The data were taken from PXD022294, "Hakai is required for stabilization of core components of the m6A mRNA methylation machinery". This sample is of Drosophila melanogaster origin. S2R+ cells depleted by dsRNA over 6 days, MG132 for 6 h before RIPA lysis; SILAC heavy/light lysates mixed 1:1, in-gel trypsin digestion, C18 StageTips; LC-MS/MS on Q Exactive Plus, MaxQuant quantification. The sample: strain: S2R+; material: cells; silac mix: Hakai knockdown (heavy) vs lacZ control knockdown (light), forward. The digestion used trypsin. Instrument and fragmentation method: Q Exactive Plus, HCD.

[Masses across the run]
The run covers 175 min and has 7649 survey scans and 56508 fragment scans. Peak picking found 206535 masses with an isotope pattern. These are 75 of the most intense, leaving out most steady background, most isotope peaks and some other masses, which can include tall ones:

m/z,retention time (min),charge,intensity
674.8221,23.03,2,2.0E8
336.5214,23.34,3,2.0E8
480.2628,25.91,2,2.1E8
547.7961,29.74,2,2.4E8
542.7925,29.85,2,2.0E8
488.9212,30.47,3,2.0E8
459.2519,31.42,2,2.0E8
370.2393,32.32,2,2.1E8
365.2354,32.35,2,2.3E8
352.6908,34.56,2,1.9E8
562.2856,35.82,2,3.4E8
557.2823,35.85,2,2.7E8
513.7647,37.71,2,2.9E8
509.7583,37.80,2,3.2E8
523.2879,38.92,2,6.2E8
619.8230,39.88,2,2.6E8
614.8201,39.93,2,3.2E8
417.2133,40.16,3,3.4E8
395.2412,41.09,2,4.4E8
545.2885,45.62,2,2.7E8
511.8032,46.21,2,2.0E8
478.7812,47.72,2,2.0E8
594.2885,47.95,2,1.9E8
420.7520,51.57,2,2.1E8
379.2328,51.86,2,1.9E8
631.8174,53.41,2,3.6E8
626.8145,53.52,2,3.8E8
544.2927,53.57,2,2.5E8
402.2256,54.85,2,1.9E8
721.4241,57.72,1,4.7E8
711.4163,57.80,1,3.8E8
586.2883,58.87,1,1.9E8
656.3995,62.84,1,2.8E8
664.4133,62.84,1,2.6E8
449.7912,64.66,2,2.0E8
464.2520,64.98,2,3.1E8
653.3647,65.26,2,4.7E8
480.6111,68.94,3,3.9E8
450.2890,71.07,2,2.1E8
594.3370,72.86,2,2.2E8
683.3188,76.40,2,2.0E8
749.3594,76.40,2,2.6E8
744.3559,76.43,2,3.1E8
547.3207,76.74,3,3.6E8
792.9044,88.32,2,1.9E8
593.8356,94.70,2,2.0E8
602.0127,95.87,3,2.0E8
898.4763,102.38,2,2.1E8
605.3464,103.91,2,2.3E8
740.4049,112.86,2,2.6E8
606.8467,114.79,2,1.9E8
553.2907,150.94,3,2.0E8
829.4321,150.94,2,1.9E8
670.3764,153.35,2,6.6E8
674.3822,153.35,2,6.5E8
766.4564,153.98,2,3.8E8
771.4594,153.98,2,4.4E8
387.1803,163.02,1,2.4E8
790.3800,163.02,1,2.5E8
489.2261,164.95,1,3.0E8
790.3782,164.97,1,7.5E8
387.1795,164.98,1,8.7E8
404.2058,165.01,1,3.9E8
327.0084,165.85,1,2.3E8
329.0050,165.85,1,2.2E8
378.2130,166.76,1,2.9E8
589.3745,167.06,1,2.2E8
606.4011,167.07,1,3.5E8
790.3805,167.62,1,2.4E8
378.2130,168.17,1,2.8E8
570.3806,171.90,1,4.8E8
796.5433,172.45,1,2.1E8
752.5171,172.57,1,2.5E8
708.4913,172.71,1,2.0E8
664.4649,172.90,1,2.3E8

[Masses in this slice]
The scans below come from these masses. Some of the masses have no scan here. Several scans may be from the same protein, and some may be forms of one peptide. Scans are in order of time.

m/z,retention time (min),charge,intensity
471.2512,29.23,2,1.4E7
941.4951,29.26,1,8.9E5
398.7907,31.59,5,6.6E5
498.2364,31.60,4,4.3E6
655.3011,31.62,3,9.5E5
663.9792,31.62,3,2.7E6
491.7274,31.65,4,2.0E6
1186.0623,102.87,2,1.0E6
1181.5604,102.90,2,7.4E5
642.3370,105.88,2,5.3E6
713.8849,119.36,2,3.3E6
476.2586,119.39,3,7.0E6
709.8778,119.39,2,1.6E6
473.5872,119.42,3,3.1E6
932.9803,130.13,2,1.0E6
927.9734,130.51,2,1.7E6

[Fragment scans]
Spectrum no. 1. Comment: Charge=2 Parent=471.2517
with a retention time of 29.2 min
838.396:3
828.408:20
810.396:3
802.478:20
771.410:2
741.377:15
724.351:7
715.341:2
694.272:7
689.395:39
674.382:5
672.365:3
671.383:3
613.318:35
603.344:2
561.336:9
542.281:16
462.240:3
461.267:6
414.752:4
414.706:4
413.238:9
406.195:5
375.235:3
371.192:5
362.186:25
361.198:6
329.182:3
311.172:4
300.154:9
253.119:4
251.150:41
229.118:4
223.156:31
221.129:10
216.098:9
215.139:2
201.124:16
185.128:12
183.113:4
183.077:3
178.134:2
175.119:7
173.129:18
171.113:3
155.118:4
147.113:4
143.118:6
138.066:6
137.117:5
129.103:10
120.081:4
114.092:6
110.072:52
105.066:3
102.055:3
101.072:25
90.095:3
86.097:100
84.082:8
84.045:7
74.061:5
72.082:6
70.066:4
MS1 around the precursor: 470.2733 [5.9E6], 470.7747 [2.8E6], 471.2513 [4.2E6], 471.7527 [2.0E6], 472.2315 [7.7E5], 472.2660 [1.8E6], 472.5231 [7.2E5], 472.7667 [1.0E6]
Peptide call: LSQAEIDR[Label:13C(6)15N(4)] 0.99
Ion assignments:
| m/z | ion |
|---|---|
| 86.097 | L/I immonium |
| 613.318 | y5 |
| 101.072 | Q immonium |
| 362.186 | y6-H2O(2+) |
| 828.408 | y7 |
| 173.129 | a2 |
| 542.281 | y4 |
| 201.124 | b2 |
| 741.377 | y6 |
| 185.128 | y1 |
| 300.154 | y2 |
| 413.238 | y3 |
| 216.098 | int. SQ |
| 84.045 | E-H2O immonium |
| 724.351 | y6-NH3 |
| 371.192 | y6(2+) |
| 406.195 | y7-NH3(2+) |
| 311.172 | b3-H2O |
| 183.113 | b2-H2O |
| 414.706 | y7(2+) |
| 229.118 | int. ID |
| 810.396 | y7-H2O |
| 329.182 | b3 |
| 102.055 | E immonium |
| 462.240 | precursor-H2O(2+) |

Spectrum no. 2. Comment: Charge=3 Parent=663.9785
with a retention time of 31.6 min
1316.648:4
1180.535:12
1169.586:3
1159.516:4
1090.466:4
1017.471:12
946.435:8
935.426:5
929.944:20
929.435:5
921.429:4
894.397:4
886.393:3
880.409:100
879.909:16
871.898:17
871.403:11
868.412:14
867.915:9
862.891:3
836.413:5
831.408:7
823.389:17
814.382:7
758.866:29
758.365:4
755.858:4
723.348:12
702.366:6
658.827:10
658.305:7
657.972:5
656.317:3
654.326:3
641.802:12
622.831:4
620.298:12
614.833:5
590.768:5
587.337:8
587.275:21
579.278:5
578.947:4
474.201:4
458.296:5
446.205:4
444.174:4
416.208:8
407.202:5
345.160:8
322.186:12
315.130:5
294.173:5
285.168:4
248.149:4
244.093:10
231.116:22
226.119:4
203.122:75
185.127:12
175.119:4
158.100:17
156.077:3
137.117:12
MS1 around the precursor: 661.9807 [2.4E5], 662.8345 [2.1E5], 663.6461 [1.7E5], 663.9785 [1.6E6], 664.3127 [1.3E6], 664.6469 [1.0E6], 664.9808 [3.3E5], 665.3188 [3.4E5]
Peptide call: MVNEAEK[Label:13C(6)15N(2)]YADEDEK[Label:13C(6)15N(2)]HR[Label:13C(6)15N(4)] 0.99
Ion assignments:
| m/z | ion |
|---|---|
| 880.409 | y14(2+) |
| 203.122 | a2 |
| 758.866 | y12(2+) |
| 231.116 | b2 |
| 587.275 | y14(3+) |
| 929.944 | y15(2+) |
| 823.389 | y13(2+) |
| 871.898 | y14-NH3(2+) |
| 1017.471 | y8 |
| 185.127 | y1 |
| 620.298 | y15(3+) |
| 322.186 | y2 |
| 1180.535 | y9 |
| 723.348 | y11(2+) |
| 871.403 | y14-H2O(2+) |
| 658.827 | y10(2+) |
| 244.093 | int. NE |
| 416.208 | y6(2+) |
| 345.160 | b3 |
| 946.435 | y7 |
| 587.337 | y4 |
| 831.408 | y6 |
| 658.305 | precursor-NH3(3+) |
| 814.382 | y6-NH3 |
| 702.366 | y5 |
| 590.768 | y9(2+) |
| 458.296 | y3 |
| 657.972 | precursor-H2O(3+) |
| 407.202 | y6-H2O(2+) |
| 315.130 | int. NEA |
| 294.173 | y4(2+) |
| 285.168 | y4-H2O(2+) |
| 1316.648 | y10 |
| 921.429 | y15-NH3(2+) |
| 444.174 | int. NEAE |
| 1159.516 | b10 |
| 446.205 | a4 |
| 894.397 | b15-H2O(2+) |
| 474.201 | b4 |

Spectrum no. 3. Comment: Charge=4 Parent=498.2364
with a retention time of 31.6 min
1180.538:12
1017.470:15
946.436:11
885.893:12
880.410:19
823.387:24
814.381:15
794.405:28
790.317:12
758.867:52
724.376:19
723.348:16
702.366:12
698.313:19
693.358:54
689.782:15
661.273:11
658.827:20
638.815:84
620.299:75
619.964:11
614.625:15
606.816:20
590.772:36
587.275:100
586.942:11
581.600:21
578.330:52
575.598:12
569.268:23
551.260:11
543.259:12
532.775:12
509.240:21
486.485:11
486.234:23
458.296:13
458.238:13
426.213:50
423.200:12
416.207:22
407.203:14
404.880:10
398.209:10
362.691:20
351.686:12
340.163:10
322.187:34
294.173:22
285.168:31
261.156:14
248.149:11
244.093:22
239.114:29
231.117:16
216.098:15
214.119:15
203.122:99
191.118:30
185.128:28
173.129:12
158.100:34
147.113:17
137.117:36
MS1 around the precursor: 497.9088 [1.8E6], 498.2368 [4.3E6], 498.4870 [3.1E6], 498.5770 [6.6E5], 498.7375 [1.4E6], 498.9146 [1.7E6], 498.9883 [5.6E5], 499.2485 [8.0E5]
Same neutral mass as scan 2, at another charge and at about the same time. Shared peaks include scan 2's y9(2+), y10(2+), y11(2+), y12(2+), y13(2+), y14(2+), y14(3+) and y15(3+).
Peptide call: MVNEAEK[Label:13C(6)15N(2)]YADEDEK[Label:13C(6)15N(2)]HR[Label:13C(6)15N(4)] 0.99
Ion assignments:
| m/z | ion |
|---|---|
| 587.275 | y14(3+) |
| 203.122 | a2 |
| 620.299 | y15(3+) |
| 758.867 | y12(2+) |
| 590.772 | y9(2+) |
| 322.187 | y2 |
| 285.168 | y4-H2O(2+) |
| 185.128 | y1 |
| 823.387 | y13(2+) |
| 294.173 | y4(2+) |
| 244.093 | int. NE |
| 416.207 | y6(2+) |
| 509.240 | y8(2+) |
| 658.827 | y10(2+) |
| 880.410 | y14(2+) |
| 723.348 | y11(2+) |
| 231.117 | b2 |
| 214.119 | int. VN |
| 1017.470 | y8 |
| 216.098 | int. NE-CO |
| 814.381 | y6-NH3 |
| 407.203 | y6-H2O(2+) |
| 458.296 | y3 |
| 1180.538 | y9 |
| 702.366 | y5 |
| 351.686 | y5(2+) |
| 946.436 | y7 |

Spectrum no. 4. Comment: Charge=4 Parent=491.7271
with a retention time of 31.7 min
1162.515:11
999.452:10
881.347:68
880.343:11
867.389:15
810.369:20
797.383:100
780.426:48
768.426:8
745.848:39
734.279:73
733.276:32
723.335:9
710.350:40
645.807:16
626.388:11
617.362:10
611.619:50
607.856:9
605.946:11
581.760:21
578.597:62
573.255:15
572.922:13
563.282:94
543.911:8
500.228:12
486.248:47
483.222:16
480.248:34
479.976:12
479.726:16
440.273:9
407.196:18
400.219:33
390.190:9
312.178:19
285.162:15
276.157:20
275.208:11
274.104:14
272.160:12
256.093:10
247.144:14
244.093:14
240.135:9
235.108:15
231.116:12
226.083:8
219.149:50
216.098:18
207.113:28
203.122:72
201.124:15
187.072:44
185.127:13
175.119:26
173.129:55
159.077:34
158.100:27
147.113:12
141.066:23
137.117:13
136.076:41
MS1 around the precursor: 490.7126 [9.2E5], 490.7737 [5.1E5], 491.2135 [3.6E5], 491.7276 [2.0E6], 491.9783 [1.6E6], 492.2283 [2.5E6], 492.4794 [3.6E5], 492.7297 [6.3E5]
Relative to scan 2, this peptide measures about 26.03 Da lighter. Shared peaks include that scan's b2. Moved by the same mass, divided by the ion's charge: scan 2's y10(2+) to 645.807, y12(2+) to 745.848, y13(2+) to 810.369, y14(2+) to 867.389, y14(3+) to 578.597.
Peptide call: MVNEAEKYADEDEKHR 0.99
Ion assignments:
| m/z | ion |
|---|---|
| 203.122 | a2 |
| 578.597 | y14(3+) |
| 611.619 | y15(3+) |
| 136.076 | Y immonium |
| 745.848 | y12(2+) |
| 175.119 | y1 |
| 581.760 | y9(2+) |
| 810.369 | y13(2+) |
| 276.157 | y4-H2O(2+) |
| 312.178 | y2 |
| 407.196 | y6(2+) |
| 483.222 | b8(2+) |
| 645.807 | y10(2+) |
| 867.389 | y14(2+) |
| 285.162 | y4(2+) |
| 231.116 | b2 |
| 500.228 | y8(2+) |
| 1162.515 | y9 |
| 999.452 | y8 |
| 440.273 | y3 |

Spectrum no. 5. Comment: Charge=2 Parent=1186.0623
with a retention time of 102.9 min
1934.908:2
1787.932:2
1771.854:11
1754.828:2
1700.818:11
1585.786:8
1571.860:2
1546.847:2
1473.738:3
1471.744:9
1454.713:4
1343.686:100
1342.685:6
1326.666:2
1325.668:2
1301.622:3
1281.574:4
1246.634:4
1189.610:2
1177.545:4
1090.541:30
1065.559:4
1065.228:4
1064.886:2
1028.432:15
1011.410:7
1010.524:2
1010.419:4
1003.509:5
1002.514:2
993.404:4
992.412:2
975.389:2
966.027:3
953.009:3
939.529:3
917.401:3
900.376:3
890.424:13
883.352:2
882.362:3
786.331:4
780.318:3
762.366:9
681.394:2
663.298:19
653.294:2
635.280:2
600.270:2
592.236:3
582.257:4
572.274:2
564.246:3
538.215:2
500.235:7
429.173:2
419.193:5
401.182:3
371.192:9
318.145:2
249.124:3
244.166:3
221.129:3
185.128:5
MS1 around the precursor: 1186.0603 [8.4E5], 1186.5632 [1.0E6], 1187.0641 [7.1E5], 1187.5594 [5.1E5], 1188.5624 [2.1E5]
Peptide call: TFSTYADNQPGVSIQVYEGER[Label:13C(6)15N(4)] 0.99
Ion assignments:
| m/z | ion |
|---|---|
| 1343.686 | y12 |
| 1090.541 | y9 |
| 663.298 | y5 |
| 1028.432 | b9 |
| 890.424 | y7 |
| 1700.818 | y15 |
| 1771.854 | y16 |
| 762.366 | y6 |
| 371.192 | y3 |
| 1471.744 | y13 |
| 1585.786 | y14 |
| 1011.410 | b9-NH3 |
| 500.235 | y4 |
| 419.193 | b4-H2O |
| 1003.509 | y8 |
| 185.128 | y1 |
| 1010.419 | b9-H2O |
| 1281.574 | b12 |
| 1454.713 | y13-NH3 |
| 1177.545 | precursor-NH3(2+) |
| 582.257 | b5-H2O |
| 786.331 | b7 |
| 1246.634 | y11 |
| 900.376 | b8 |
| 249.124 | b2 |
| 882.362 | b8-H2O |
| 221.129 | a2 |
| 600.270 | b5 |
| 572.274 | a5 |
| 1754.828 | y16-NH3 |
| 883.352 | b8-NH3 |
| 318.145 | b3-H2O |
| 429.173 | int. ADNQ |
| 1326.666 | y12-NH3 |
| 1934.908 | y17 |
| 653.294 | b6-H2O |
| 1189.610 | y10 |
| 1325.668 | y12-H2O |

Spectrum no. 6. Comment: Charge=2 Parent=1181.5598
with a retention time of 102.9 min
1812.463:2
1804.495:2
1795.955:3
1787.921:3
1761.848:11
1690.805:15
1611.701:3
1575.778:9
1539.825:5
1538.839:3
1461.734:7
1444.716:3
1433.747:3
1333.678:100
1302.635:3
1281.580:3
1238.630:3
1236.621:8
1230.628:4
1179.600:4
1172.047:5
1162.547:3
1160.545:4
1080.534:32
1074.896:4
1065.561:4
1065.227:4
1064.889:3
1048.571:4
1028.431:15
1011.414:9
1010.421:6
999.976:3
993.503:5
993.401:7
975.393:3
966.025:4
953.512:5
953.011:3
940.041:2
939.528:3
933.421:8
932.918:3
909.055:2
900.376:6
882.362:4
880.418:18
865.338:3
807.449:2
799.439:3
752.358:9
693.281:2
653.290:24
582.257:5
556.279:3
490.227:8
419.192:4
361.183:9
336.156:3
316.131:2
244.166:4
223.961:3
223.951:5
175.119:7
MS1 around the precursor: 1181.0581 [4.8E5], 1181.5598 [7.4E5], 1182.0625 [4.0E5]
Peptide call: TFSTYADNQPGVSIQVYEGER picked at isotope +1 0.99
Ion assignments:
| m/z | ion |
|---|---|
| 1333.678 | y12 |
| 1080.534 | y9 |
| 653.290 | y5 |
| 880.418 | y7 |
| 1690.805 | y15 |
| 1028.431 | b9 |
| 1761.848 | y16 |
| 361.183 | y3 |
| 752.358 | y6 |
| 1575.778 | y14 |
| 1011.414 | b9-NH3 |
| 490.227 | y4 |
| 1236.621 | y11 |
| 1461.734 | y13 |
| 175.119 | y1 |
| 1010.421 | b9-H2O |
| 900.376 | b8 |
| 993.503 | y8 |
| 582.257 | b5-H2O |
| 1172.047 | precursor-H2O(2+) |
| 1179.600 | y10 |
| 419.192 | b4-H2O |
| 882.362 | b8-H2O |
| 336.156 | b3 |
| 1444.716 | y13-NH3 |
| 1281.580 | b12 |

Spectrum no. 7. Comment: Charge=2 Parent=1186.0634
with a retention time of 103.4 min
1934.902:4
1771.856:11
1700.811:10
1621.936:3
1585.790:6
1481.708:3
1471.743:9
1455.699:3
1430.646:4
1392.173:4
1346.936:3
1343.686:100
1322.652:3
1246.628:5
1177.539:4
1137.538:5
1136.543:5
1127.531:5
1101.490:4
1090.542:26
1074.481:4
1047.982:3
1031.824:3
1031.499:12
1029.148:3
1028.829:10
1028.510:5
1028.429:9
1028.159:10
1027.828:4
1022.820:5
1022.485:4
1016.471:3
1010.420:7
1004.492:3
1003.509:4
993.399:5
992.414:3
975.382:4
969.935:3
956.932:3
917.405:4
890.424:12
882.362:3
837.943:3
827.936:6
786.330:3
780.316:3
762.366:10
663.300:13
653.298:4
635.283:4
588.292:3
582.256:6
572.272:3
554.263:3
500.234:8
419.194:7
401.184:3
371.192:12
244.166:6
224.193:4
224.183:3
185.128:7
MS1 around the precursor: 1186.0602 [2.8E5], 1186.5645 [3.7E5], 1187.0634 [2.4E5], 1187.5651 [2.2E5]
Same precursor as scan 5. Recurring here: scan 5's y9, y11, y12, y13, y14, y15, y16 and y17.
Peptide call: TFSTYADNQPGVSIQVYEGER[Label:13C(6)15N(4)] 0.99
Ion assignments:
| m/z | ion |
|---|---|
| 1343.686 | y12 |
| 1090.542 | y9 |
| 663.300 | y5 |
| 371.192 | y3 |
| 890.424 | y7 |
| 1771.856 | y16 |
| 762.366 | y6 |
| 1700.811 | y15 |
| 1028.429 | b9 |
| 1471.743 | y13 |
| 500.234 | y4 |
| 185.128 | y1 |
| 419.194 | b4-H2O |
| 1010.420 | b9-H2O |
| 582.256 | b5-H2O |
| 1585.790 | y14 |
| 1246.628 | y11 |
| 1003.509 | y8 |
| 1934.902 | y17 |
| 1177.539 | precursor-NH3(2+) |
| 653.298 | b6-H2O |
| 786.330 | b7 |
| 882.362 | b8-H2O |
| 1481.708 | b14 |

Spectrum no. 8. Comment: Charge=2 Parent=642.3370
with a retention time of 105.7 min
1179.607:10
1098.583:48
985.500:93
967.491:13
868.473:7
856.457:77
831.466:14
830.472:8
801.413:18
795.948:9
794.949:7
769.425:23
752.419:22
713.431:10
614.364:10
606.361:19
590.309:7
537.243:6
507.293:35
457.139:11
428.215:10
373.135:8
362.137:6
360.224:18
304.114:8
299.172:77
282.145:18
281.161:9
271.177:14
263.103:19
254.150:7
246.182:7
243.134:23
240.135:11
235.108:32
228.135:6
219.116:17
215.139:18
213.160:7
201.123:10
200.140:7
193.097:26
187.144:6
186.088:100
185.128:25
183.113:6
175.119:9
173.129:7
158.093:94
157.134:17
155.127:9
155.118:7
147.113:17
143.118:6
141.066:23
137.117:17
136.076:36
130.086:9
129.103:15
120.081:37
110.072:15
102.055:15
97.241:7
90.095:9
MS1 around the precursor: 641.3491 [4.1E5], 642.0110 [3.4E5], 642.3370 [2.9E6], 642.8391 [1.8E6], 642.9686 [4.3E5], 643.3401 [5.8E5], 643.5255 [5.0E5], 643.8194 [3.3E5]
Peptide call: NALESYVFNVK 0.99
Ion assignments:
| m/z | ion |
|---|---|
| 186.088 | b2 |
| 158.093 | a2 |
| 985.500 | y8 |
| 299.172 | b3 |
| 856.457 | y7 |
| 1098.583 | y9 |
| 120.081 | F immonium |
| 136.076 | Y immonium |
| 507.293 | y4 |
| 185.128 | int. AL |
| 243.134 | int. LE |
| 769.425 | y6 |
| 606.361 | y5 |
| 215.139 | int. LE-CO |
| 360.224 | y3 |
| 282.145 | b3-NH3 |
| 157.134 | int. AL-CO |
| 147.113 | y1 |
| 129.103 | y1-H2O |
| 102.055 | E immonium |
| 271.177 | a3 |
| 967.491 | y8-H2O |
| 428.215 | b4 |
| 281.161 | b3-H2O |
| 130.086 | y1-NH3 |
| 246.182 | y2 |

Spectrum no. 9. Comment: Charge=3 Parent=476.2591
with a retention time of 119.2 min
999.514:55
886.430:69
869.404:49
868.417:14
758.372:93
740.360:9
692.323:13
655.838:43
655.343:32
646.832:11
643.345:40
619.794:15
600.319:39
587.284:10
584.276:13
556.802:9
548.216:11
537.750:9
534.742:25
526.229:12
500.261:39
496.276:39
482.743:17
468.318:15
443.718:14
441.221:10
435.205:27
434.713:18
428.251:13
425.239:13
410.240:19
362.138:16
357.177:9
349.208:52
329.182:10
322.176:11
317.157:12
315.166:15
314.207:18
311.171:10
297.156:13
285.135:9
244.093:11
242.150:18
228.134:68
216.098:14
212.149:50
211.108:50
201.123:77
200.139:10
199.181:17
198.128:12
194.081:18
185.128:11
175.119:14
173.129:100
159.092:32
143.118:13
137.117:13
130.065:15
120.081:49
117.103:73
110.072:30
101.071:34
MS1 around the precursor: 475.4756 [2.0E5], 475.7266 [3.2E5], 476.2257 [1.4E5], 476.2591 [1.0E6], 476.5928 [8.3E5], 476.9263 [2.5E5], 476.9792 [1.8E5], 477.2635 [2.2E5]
Peptide call: VQSLLQDFFHGK[Label:13C(6)15N(2)] 0.99
Ion assignments:
| m/z | ion |
|---|---|
| 173.129 | int. SL-CO |
| 758.372 | y6 |
| 201.123 | int. SL |
| 886.430 | y7 |
| 228.134 | b2 |
| 999.514 | y8 |
| 349.208 | y3 |
| 211.108 | b2-NH3 |
| 212.149 | y2 |
| 120.081 | F immonium |
| 869.404 | y7-NH3 |
| 655.838 | y11-NH3(2+) |
| 643.345 | y5 |
| 600.319 | y10(2+) |
| 500.261 | y8(2+) |
| 496.276 | y4 |
| 101.071 | Q immonium |
| 655.343 | y11-H2O(2+) |
| 110.072 | H immonium |
| 435.205 | y7-NH3(2+) |
| 410.240 | b4-H2O |
| 242.150 | int. LQ |
| 434.713 | y7-H2O(2+) |
| 314.207 | int. SLL |
| 315.166 | b3 |
| 868.417 | y7-H2O |
| 443.718 | y7(2+) |
| 216.098 | int. QS |
| 428.251 | b4 |
| 297.156 | b3-H2O |
| 137.117 | y1-H2O |
| 322.176 | y5(2+) |
| 244.093 | int. QD |
| 311.171 | int. QSL-H2O |
| 329.182 | int. QSL |
| 200.139 | a2 |
| 357.177 | int. LQD |
| 285.135 | int. FH |
| 740.360 | y6-H2O |
| 556.802 | y9(2+) |

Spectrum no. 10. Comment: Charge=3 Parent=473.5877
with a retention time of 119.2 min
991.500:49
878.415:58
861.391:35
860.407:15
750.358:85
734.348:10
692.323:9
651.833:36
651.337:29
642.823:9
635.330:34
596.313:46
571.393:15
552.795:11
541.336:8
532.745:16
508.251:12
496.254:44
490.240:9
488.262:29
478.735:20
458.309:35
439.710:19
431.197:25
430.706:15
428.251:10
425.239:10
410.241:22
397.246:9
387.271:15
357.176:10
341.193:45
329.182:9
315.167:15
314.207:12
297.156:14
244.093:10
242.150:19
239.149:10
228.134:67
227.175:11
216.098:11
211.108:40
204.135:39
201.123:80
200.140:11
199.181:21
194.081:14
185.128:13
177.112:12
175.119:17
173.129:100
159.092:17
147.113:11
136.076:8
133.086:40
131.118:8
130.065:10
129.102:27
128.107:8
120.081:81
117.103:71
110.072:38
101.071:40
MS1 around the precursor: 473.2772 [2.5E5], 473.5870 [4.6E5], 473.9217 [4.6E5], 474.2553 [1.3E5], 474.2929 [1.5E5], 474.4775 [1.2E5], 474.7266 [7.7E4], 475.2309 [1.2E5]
Relative to scan 9, this peptide measures about 8.01 Da lighter. Recurring here: scan 9's b2, b3 and b4. Moved by the same mass: that scan's y2 to 204.135, y3 to 341.193, y4 to 488.262, y5 to 635.330, y6 to 750.358.
Peptide call: VQSLLQDFFHGK 0.99
Ion assignments:
| m/z | ion |
|---|---|
| 173.129 | int. SL-CO |
| 750.358 | y6 |
| 120.081 | F immonium |
| 201.123 | int. SL |
| 228.134 | b2 |
| 878.415 | y7 |
| 991.500 | y8 |
| 596.313 | y10(2+) |
| 341.193 | y3 |
| 496.254 | y8(2+) |
| 101.071 | Q immonium |
| 211.108 | b2-NH3 |
| 204.135 | y2 |
| 110.072 | H immonium |
| 651.833 | y11-NH3(2+) |
| 861.391 | y7-NH3 |
| 635.330 | y5 |
| 488.262 | y4 |
| 651.337 | y11-H2O(2+) |
| 129.102 | y1-H2O |
| 431.197 | y7-NH3(2+) |
| 410.241 | b4-H2O |
| 199.181 | int. LL-CO |
| 242.150 | int. LQ |
| 439.710 | y7(2+) |
| 315.167 | b3 |
| 430.706 | y7-H2O(2+) |
| 860.407 | y7-H2O |
| 297.156 | b3-H2O |
| 314.207 | int. SLL |
| 147.113 | y1 |
| 552.795 | y9(2+) |
| 227.175 | int. LL |
| 216.098 | int. QS |
| 200.140 | a2 |
| 428.251 | b4 |
| 357.176 | int. LQD |
| 244.093 | int. QD |
| 329.182 | int. QSL |
| 541.336 | b5 |

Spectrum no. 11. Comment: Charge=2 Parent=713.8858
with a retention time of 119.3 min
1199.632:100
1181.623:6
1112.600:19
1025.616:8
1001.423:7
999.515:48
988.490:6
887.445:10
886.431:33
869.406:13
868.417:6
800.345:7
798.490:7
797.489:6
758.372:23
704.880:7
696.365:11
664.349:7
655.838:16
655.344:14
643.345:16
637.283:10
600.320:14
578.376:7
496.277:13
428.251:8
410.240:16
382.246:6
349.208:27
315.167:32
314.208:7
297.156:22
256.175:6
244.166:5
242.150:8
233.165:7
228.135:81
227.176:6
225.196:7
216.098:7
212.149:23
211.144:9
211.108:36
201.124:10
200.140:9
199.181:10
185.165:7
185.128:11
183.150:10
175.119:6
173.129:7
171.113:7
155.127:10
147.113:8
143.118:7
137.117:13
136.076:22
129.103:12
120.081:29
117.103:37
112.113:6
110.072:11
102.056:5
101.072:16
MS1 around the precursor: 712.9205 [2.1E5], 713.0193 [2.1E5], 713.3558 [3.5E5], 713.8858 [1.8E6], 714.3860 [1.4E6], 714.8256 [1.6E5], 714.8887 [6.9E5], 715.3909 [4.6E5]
The same neutral mass as scan 9, at another charge and at about the same time. Shared peaks include scan 9's y2, y3, y4, y5, y6, y7, y8 and y10(2+).
Peptide call: VQSLLQDFFHGK[Label:13C(6)15N(2)] 0.99
Ion assignments:
| m/z | ion |
|---|---|
| 1199.632 | y10 |
| 228.135 | b2 |
| 999.515 | y8 |
| 211.108 | b2-NH3 |
| 886.431 | y7 |
| 315.167 | b3 |
| 120.081 | F immonium |
| 349.208 | y3 |
| 212.149 | y2 |
| 758.372 | y6 |
| 297.156 | b3-H2O |
| 1112.600 | y9 |
| 410.240 | b4-H2O |
| 101.072 | Q immonium |
| 643.345 | y5 |
| 655.838 | y11-NH3(2+) |
| 655.344 | y11-H2O(2+) |
| 600.320 | y10(2+) |
| 869.406 | y7-NH3 |
| 137.117 | y1-H2O |
| 496.277 | y4 |
| 110.072 | H immonium |
| 155.127 | y1 |
| 201.124 | int. SL |
| 199.181 | int. LL-CO |
| 200.140 | a2 |
| 428.251 | b4 |
| 242.150 | int. LQ |
| 173.129 | int. SL-CO |
| 216.098 | int. QS |
| 664.349 | y11(2+) |
| 314.208 | int. SLL |
| 704.880 | precursor-H2O(2+) |
| 1181.623 | y10-H2O |
| 227.176 | int. LL |
| 868.417 | y7-H2O |

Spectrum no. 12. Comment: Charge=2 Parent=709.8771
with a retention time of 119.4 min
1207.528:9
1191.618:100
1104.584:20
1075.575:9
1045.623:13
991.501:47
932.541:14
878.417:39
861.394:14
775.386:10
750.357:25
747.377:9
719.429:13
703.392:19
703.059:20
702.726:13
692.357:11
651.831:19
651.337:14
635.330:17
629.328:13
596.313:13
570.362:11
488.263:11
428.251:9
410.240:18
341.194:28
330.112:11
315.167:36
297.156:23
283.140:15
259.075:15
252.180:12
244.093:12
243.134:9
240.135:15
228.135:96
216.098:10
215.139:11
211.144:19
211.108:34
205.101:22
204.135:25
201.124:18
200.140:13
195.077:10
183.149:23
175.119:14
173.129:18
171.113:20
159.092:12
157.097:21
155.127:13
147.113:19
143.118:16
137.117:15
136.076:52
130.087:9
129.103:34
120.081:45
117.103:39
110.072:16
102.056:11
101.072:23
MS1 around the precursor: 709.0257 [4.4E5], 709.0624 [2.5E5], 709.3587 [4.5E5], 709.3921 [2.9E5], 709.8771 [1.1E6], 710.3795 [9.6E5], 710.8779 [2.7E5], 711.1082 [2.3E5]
Same neutral mass as scan 10, in a different charge state and at about the same time. The peaks in common include scan 10's y2, y3, y4, y5, y6, y7, y8 and y10(2+).
Peptide call: VQSLLQDFFHGK 0.99
Ion assignments:
| m/z | ion |
|---|---|
| 1191.618 | y10 |
| 228.135 | b2 |
| 991.501 | y8 |
| 120.081 | F immonium |
| 878.417 | y7 |
| 315.167 | b3 |
| 211.108 | b2-NH3 |
| 129.103 | y1-H2O |
| 341.194 | y3 |
| 204.135 | y2 |
| 750.357 | y6 |
| 101.072 | Q immonium |
| 297.156 | b3-H2O |
| 1104.584 | y9 |
| 651.831 | y11-NH3(2+) |
| 147.113 | y1 |
| 201.124 | int. SL |
| 173.129 | int. SL-CO |
| 410.240 | b4-H2O |
| 635.330 | y5 |
| 110.072 | H immonium |
| 651.337 | y11-H2O(2+) |
| 861.394 | y7-NH3 |
| 596.313 | y10(2+) |
| 200.140 | a2 |
| 244.093 | int. QD |
| 488.263 | y4 |
| 216.098 | int. QS |
| 130.087 | y1-NH3 |
| 428.251 | b4 |

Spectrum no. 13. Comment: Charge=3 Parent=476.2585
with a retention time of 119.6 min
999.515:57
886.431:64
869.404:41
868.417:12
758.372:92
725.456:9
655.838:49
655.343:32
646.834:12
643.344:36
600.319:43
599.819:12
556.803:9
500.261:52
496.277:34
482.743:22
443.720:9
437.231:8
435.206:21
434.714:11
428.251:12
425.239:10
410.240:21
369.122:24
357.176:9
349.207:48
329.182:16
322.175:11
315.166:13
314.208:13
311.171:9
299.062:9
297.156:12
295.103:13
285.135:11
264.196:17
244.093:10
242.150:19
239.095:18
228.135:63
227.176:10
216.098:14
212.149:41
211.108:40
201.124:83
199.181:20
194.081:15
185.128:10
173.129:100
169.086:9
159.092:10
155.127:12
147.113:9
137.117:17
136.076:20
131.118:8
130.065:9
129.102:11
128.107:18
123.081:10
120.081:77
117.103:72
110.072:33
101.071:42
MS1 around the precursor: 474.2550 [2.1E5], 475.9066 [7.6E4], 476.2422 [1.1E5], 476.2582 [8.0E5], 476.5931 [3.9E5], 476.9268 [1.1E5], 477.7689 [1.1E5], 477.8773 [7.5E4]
The same precursor as scan 9 and at about the same time. Shared peaks include that scan's y5(2+), y6, y7, y7(2+), y8, y8(2+), y9(2+) and y10(2+).
Peptide call: VQSLLQDFFHGK[Label:13C(6)15N(2)] 0.99
Ion assignments:
| m/z | ion |
|---|---|
| 173.129 | int. SL-CO |
| 758.372 | y6 |
| 201.124 | int. SL |
| 120.081 | F immonium |
| 886.431 | y7 |
| 228.135 | b2 |
| 999.515 | y8 |
| 500.261 | y8(2+) |
| 655.838 | y11-NH3(2+) |
| 349.207 | y3 |
| 600.319 | y10(2+) |
| 101.071 | Q immonium |
| 212.149 | y2 |
| 869.404 | y7-NH3 |
| 211.108 | b2-NH3 |
| 643.344 | y5 |
| 496.277 | y4 |
| 110.072 | H immonium |
| 655.343 | y11-H2O(2+) |
| 435.206 | y7-NH3(2+) |
| 410.240 | b4-H2O |
| 199.181 | int. LL-CO |
| 242.150 | int. LQ |
| 137.117 | y1-H2O |
| 329.182 | int. QSL |
| 216.098 | int. QS |
| 314.208 | int. SLL |
| 315.166 | b3 |
| 868.417 | y7-H2O |
| 297.156 | b3-H2O |
| 428.251 | b4 |
| 155.127 | y1 |
| 322.175 | y5(2+) |
| 434.714 | y7-H2O(2+) |
| 285.135 | int. FH |
| 227.176 | int. LL |
| 244.093 | int. QD |
| 357.176 | int. LQD |
| 311.171 | int. QSL-H2O |
| 556.803 | y9(2+) |
| 443.720 | y7(2+) |

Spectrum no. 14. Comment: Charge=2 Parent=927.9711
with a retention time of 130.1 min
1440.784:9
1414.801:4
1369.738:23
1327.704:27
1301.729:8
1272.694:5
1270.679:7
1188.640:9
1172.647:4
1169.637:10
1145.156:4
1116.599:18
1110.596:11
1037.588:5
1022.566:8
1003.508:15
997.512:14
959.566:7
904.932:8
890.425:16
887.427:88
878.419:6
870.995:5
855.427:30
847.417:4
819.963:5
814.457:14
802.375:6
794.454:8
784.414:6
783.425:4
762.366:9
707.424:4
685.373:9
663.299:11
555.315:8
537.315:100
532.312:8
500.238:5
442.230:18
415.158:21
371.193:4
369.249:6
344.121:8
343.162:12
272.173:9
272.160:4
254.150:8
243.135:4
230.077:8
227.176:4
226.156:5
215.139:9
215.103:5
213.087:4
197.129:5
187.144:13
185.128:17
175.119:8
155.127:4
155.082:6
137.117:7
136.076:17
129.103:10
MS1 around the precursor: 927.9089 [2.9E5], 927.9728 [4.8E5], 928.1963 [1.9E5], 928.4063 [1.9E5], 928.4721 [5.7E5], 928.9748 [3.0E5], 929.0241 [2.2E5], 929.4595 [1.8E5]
Peptide call: DNNALGTFDLSGIPPAPR 0.99
Ion assignments:
| m/z | ion |
|---|---|
| 537.315 | y5 |
| 1327.704 | y13 |
| 415.158 | b4 |
| 1169.637 | y11 |
| 1440.784 | y14 |
| 272.173 | y2 |
| 344.121 | b3 |
| 1022.566 | y10 |
| 794.454 | y8 |
| 230.077 | b2 |
| 175.119 | y1 |
| 254.150 | int. LGT-H2O |
| 1270.679 | y12 |
| 707.424 | y7 |
| 272.160 | int. LGT |

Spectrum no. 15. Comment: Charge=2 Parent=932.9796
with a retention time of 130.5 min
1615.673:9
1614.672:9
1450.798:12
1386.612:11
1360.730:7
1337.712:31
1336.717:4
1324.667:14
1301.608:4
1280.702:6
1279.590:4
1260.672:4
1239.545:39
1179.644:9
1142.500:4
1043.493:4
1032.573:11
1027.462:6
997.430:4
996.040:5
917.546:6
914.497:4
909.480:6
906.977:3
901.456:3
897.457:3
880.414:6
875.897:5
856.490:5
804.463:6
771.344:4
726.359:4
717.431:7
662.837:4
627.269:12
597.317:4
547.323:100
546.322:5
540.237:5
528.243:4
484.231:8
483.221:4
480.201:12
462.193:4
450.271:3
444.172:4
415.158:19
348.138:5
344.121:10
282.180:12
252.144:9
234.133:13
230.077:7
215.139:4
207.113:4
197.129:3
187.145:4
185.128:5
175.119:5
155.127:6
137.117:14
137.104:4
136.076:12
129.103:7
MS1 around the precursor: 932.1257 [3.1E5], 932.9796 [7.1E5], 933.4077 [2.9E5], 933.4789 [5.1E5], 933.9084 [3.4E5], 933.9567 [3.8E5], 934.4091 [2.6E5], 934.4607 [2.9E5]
Relative to scan 14, this peptide measures about 10.02 Da heavier. Recurring here: that scan's b2, b3 and b4. Shifted by that mass: that scan's y5 to 547.323, y7 to 717.431, y8 to 804.463, y10 to 1032.573, y11 to 1179.644.
Peptide call: DNNALGTFDLSGIPPAPR[Label:13C(6)15N(4)] 0.99
Ion assignments:
| m/z | ion |
|---|---|
| 547.323 | y5 |
| 1337.712 | y13 |
| 415.158 | b4 |
| 282.180 | y2 |
| 1450.798 | y14 |
| 1032.573 | y10 |
| 344.121 | b3 |
| 1179.644 | y11 |
| 717.431 | y7 |
| 230.077 | b2 |
| 804.463 | y8 |
| 917.546 | y9 |
| 185.128 | y1 |
| 528.243 | b5 |
| 1301.608 | b13-NH3 |
| 450.271 | y4 |

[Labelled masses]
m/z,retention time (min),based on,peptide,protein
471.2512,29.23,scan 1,LSQAEIDR[Label:13C(6)15N(4)],Hsp70Ab (or a close relative)
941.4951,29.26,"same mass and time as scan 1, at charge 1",LSQAEIDR[Label:13C(6)15N(4)],Hsp70Ab (or a close relative)
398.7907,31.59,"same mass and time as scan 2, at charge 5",MVNEAEK[Label:13C(6)15N(2)]YADEDEK[Label:13C(6)15N(2)]HR[Label:13C(6)15N(4)],Hsp70Ab (or a close relative)
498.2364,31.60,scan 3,MVNEAEK[Label:13C(6)15N(2)]YADEDEK[Label:13C(6)15N(2)]HR[Label:13C(6)15N(4)],Hsp70Ab (or a close relative)
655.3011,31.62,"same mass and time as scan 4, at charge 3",MVNEAEKYADEDEKHR,Hsp70Ab (or a close relative)
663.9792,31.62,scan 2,MVNEAEK[Label:13C(6)15N(2)]YADEDEK[Label:13C(6)15N(2)]HR[Label:13C(6)15N(4)],Hsp70Ab (or a close relative)
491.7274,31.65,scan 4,MVNEAEKYADEDEKHR,Hsp70Ab (or a close relative)
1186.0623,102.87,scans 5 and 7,TFSTYADNQPGVSIQVYEGER[Label:13C(6)15N(4)],Hsp70Ab
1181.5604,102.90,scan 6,TFSTYADNQPGVSIQVYEGER picked at isotope +1,Hsp70Ab
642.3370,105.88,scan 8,NALESYVFNVK,Hsp70Ab (or a close relative)
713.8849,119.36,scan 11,VQSLLQDFFHGK[Label:13C(6)15N(2)],Hsp70Ab
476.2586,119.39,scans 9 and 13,VQSLLQDFFHGK[Label:13C(6)15N(2)],Hsp70Ab
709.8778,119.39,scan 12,VQSLLQDFFHGK,Hsp70Ab
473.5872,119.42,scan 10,VQSLLQDFFHGK,Hsp70Ab
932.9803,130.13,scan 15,DNNALGTFDLSGIPPAPR[Label:13C(6)15N(4)],Hsp70Ab (or a close relative)
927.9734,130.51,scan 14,DNNALGTFDLSGIPPAPR,Hsp70Ab (or a close relative)

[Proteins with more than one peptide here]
- Scans 1, 2, 3, 4, 5, 6, 7, 8, 9, 10, 11, 12, 13, 14 and 15: 6 peptides of Major heat shock 70 kDa protein Ab (Hsp70Ab, P02825). These scans cover residues 344-355, 425-445, 450-467, 508-531 and 538-548 of its 642 residues. 4 of the peptides could also come from a close relative.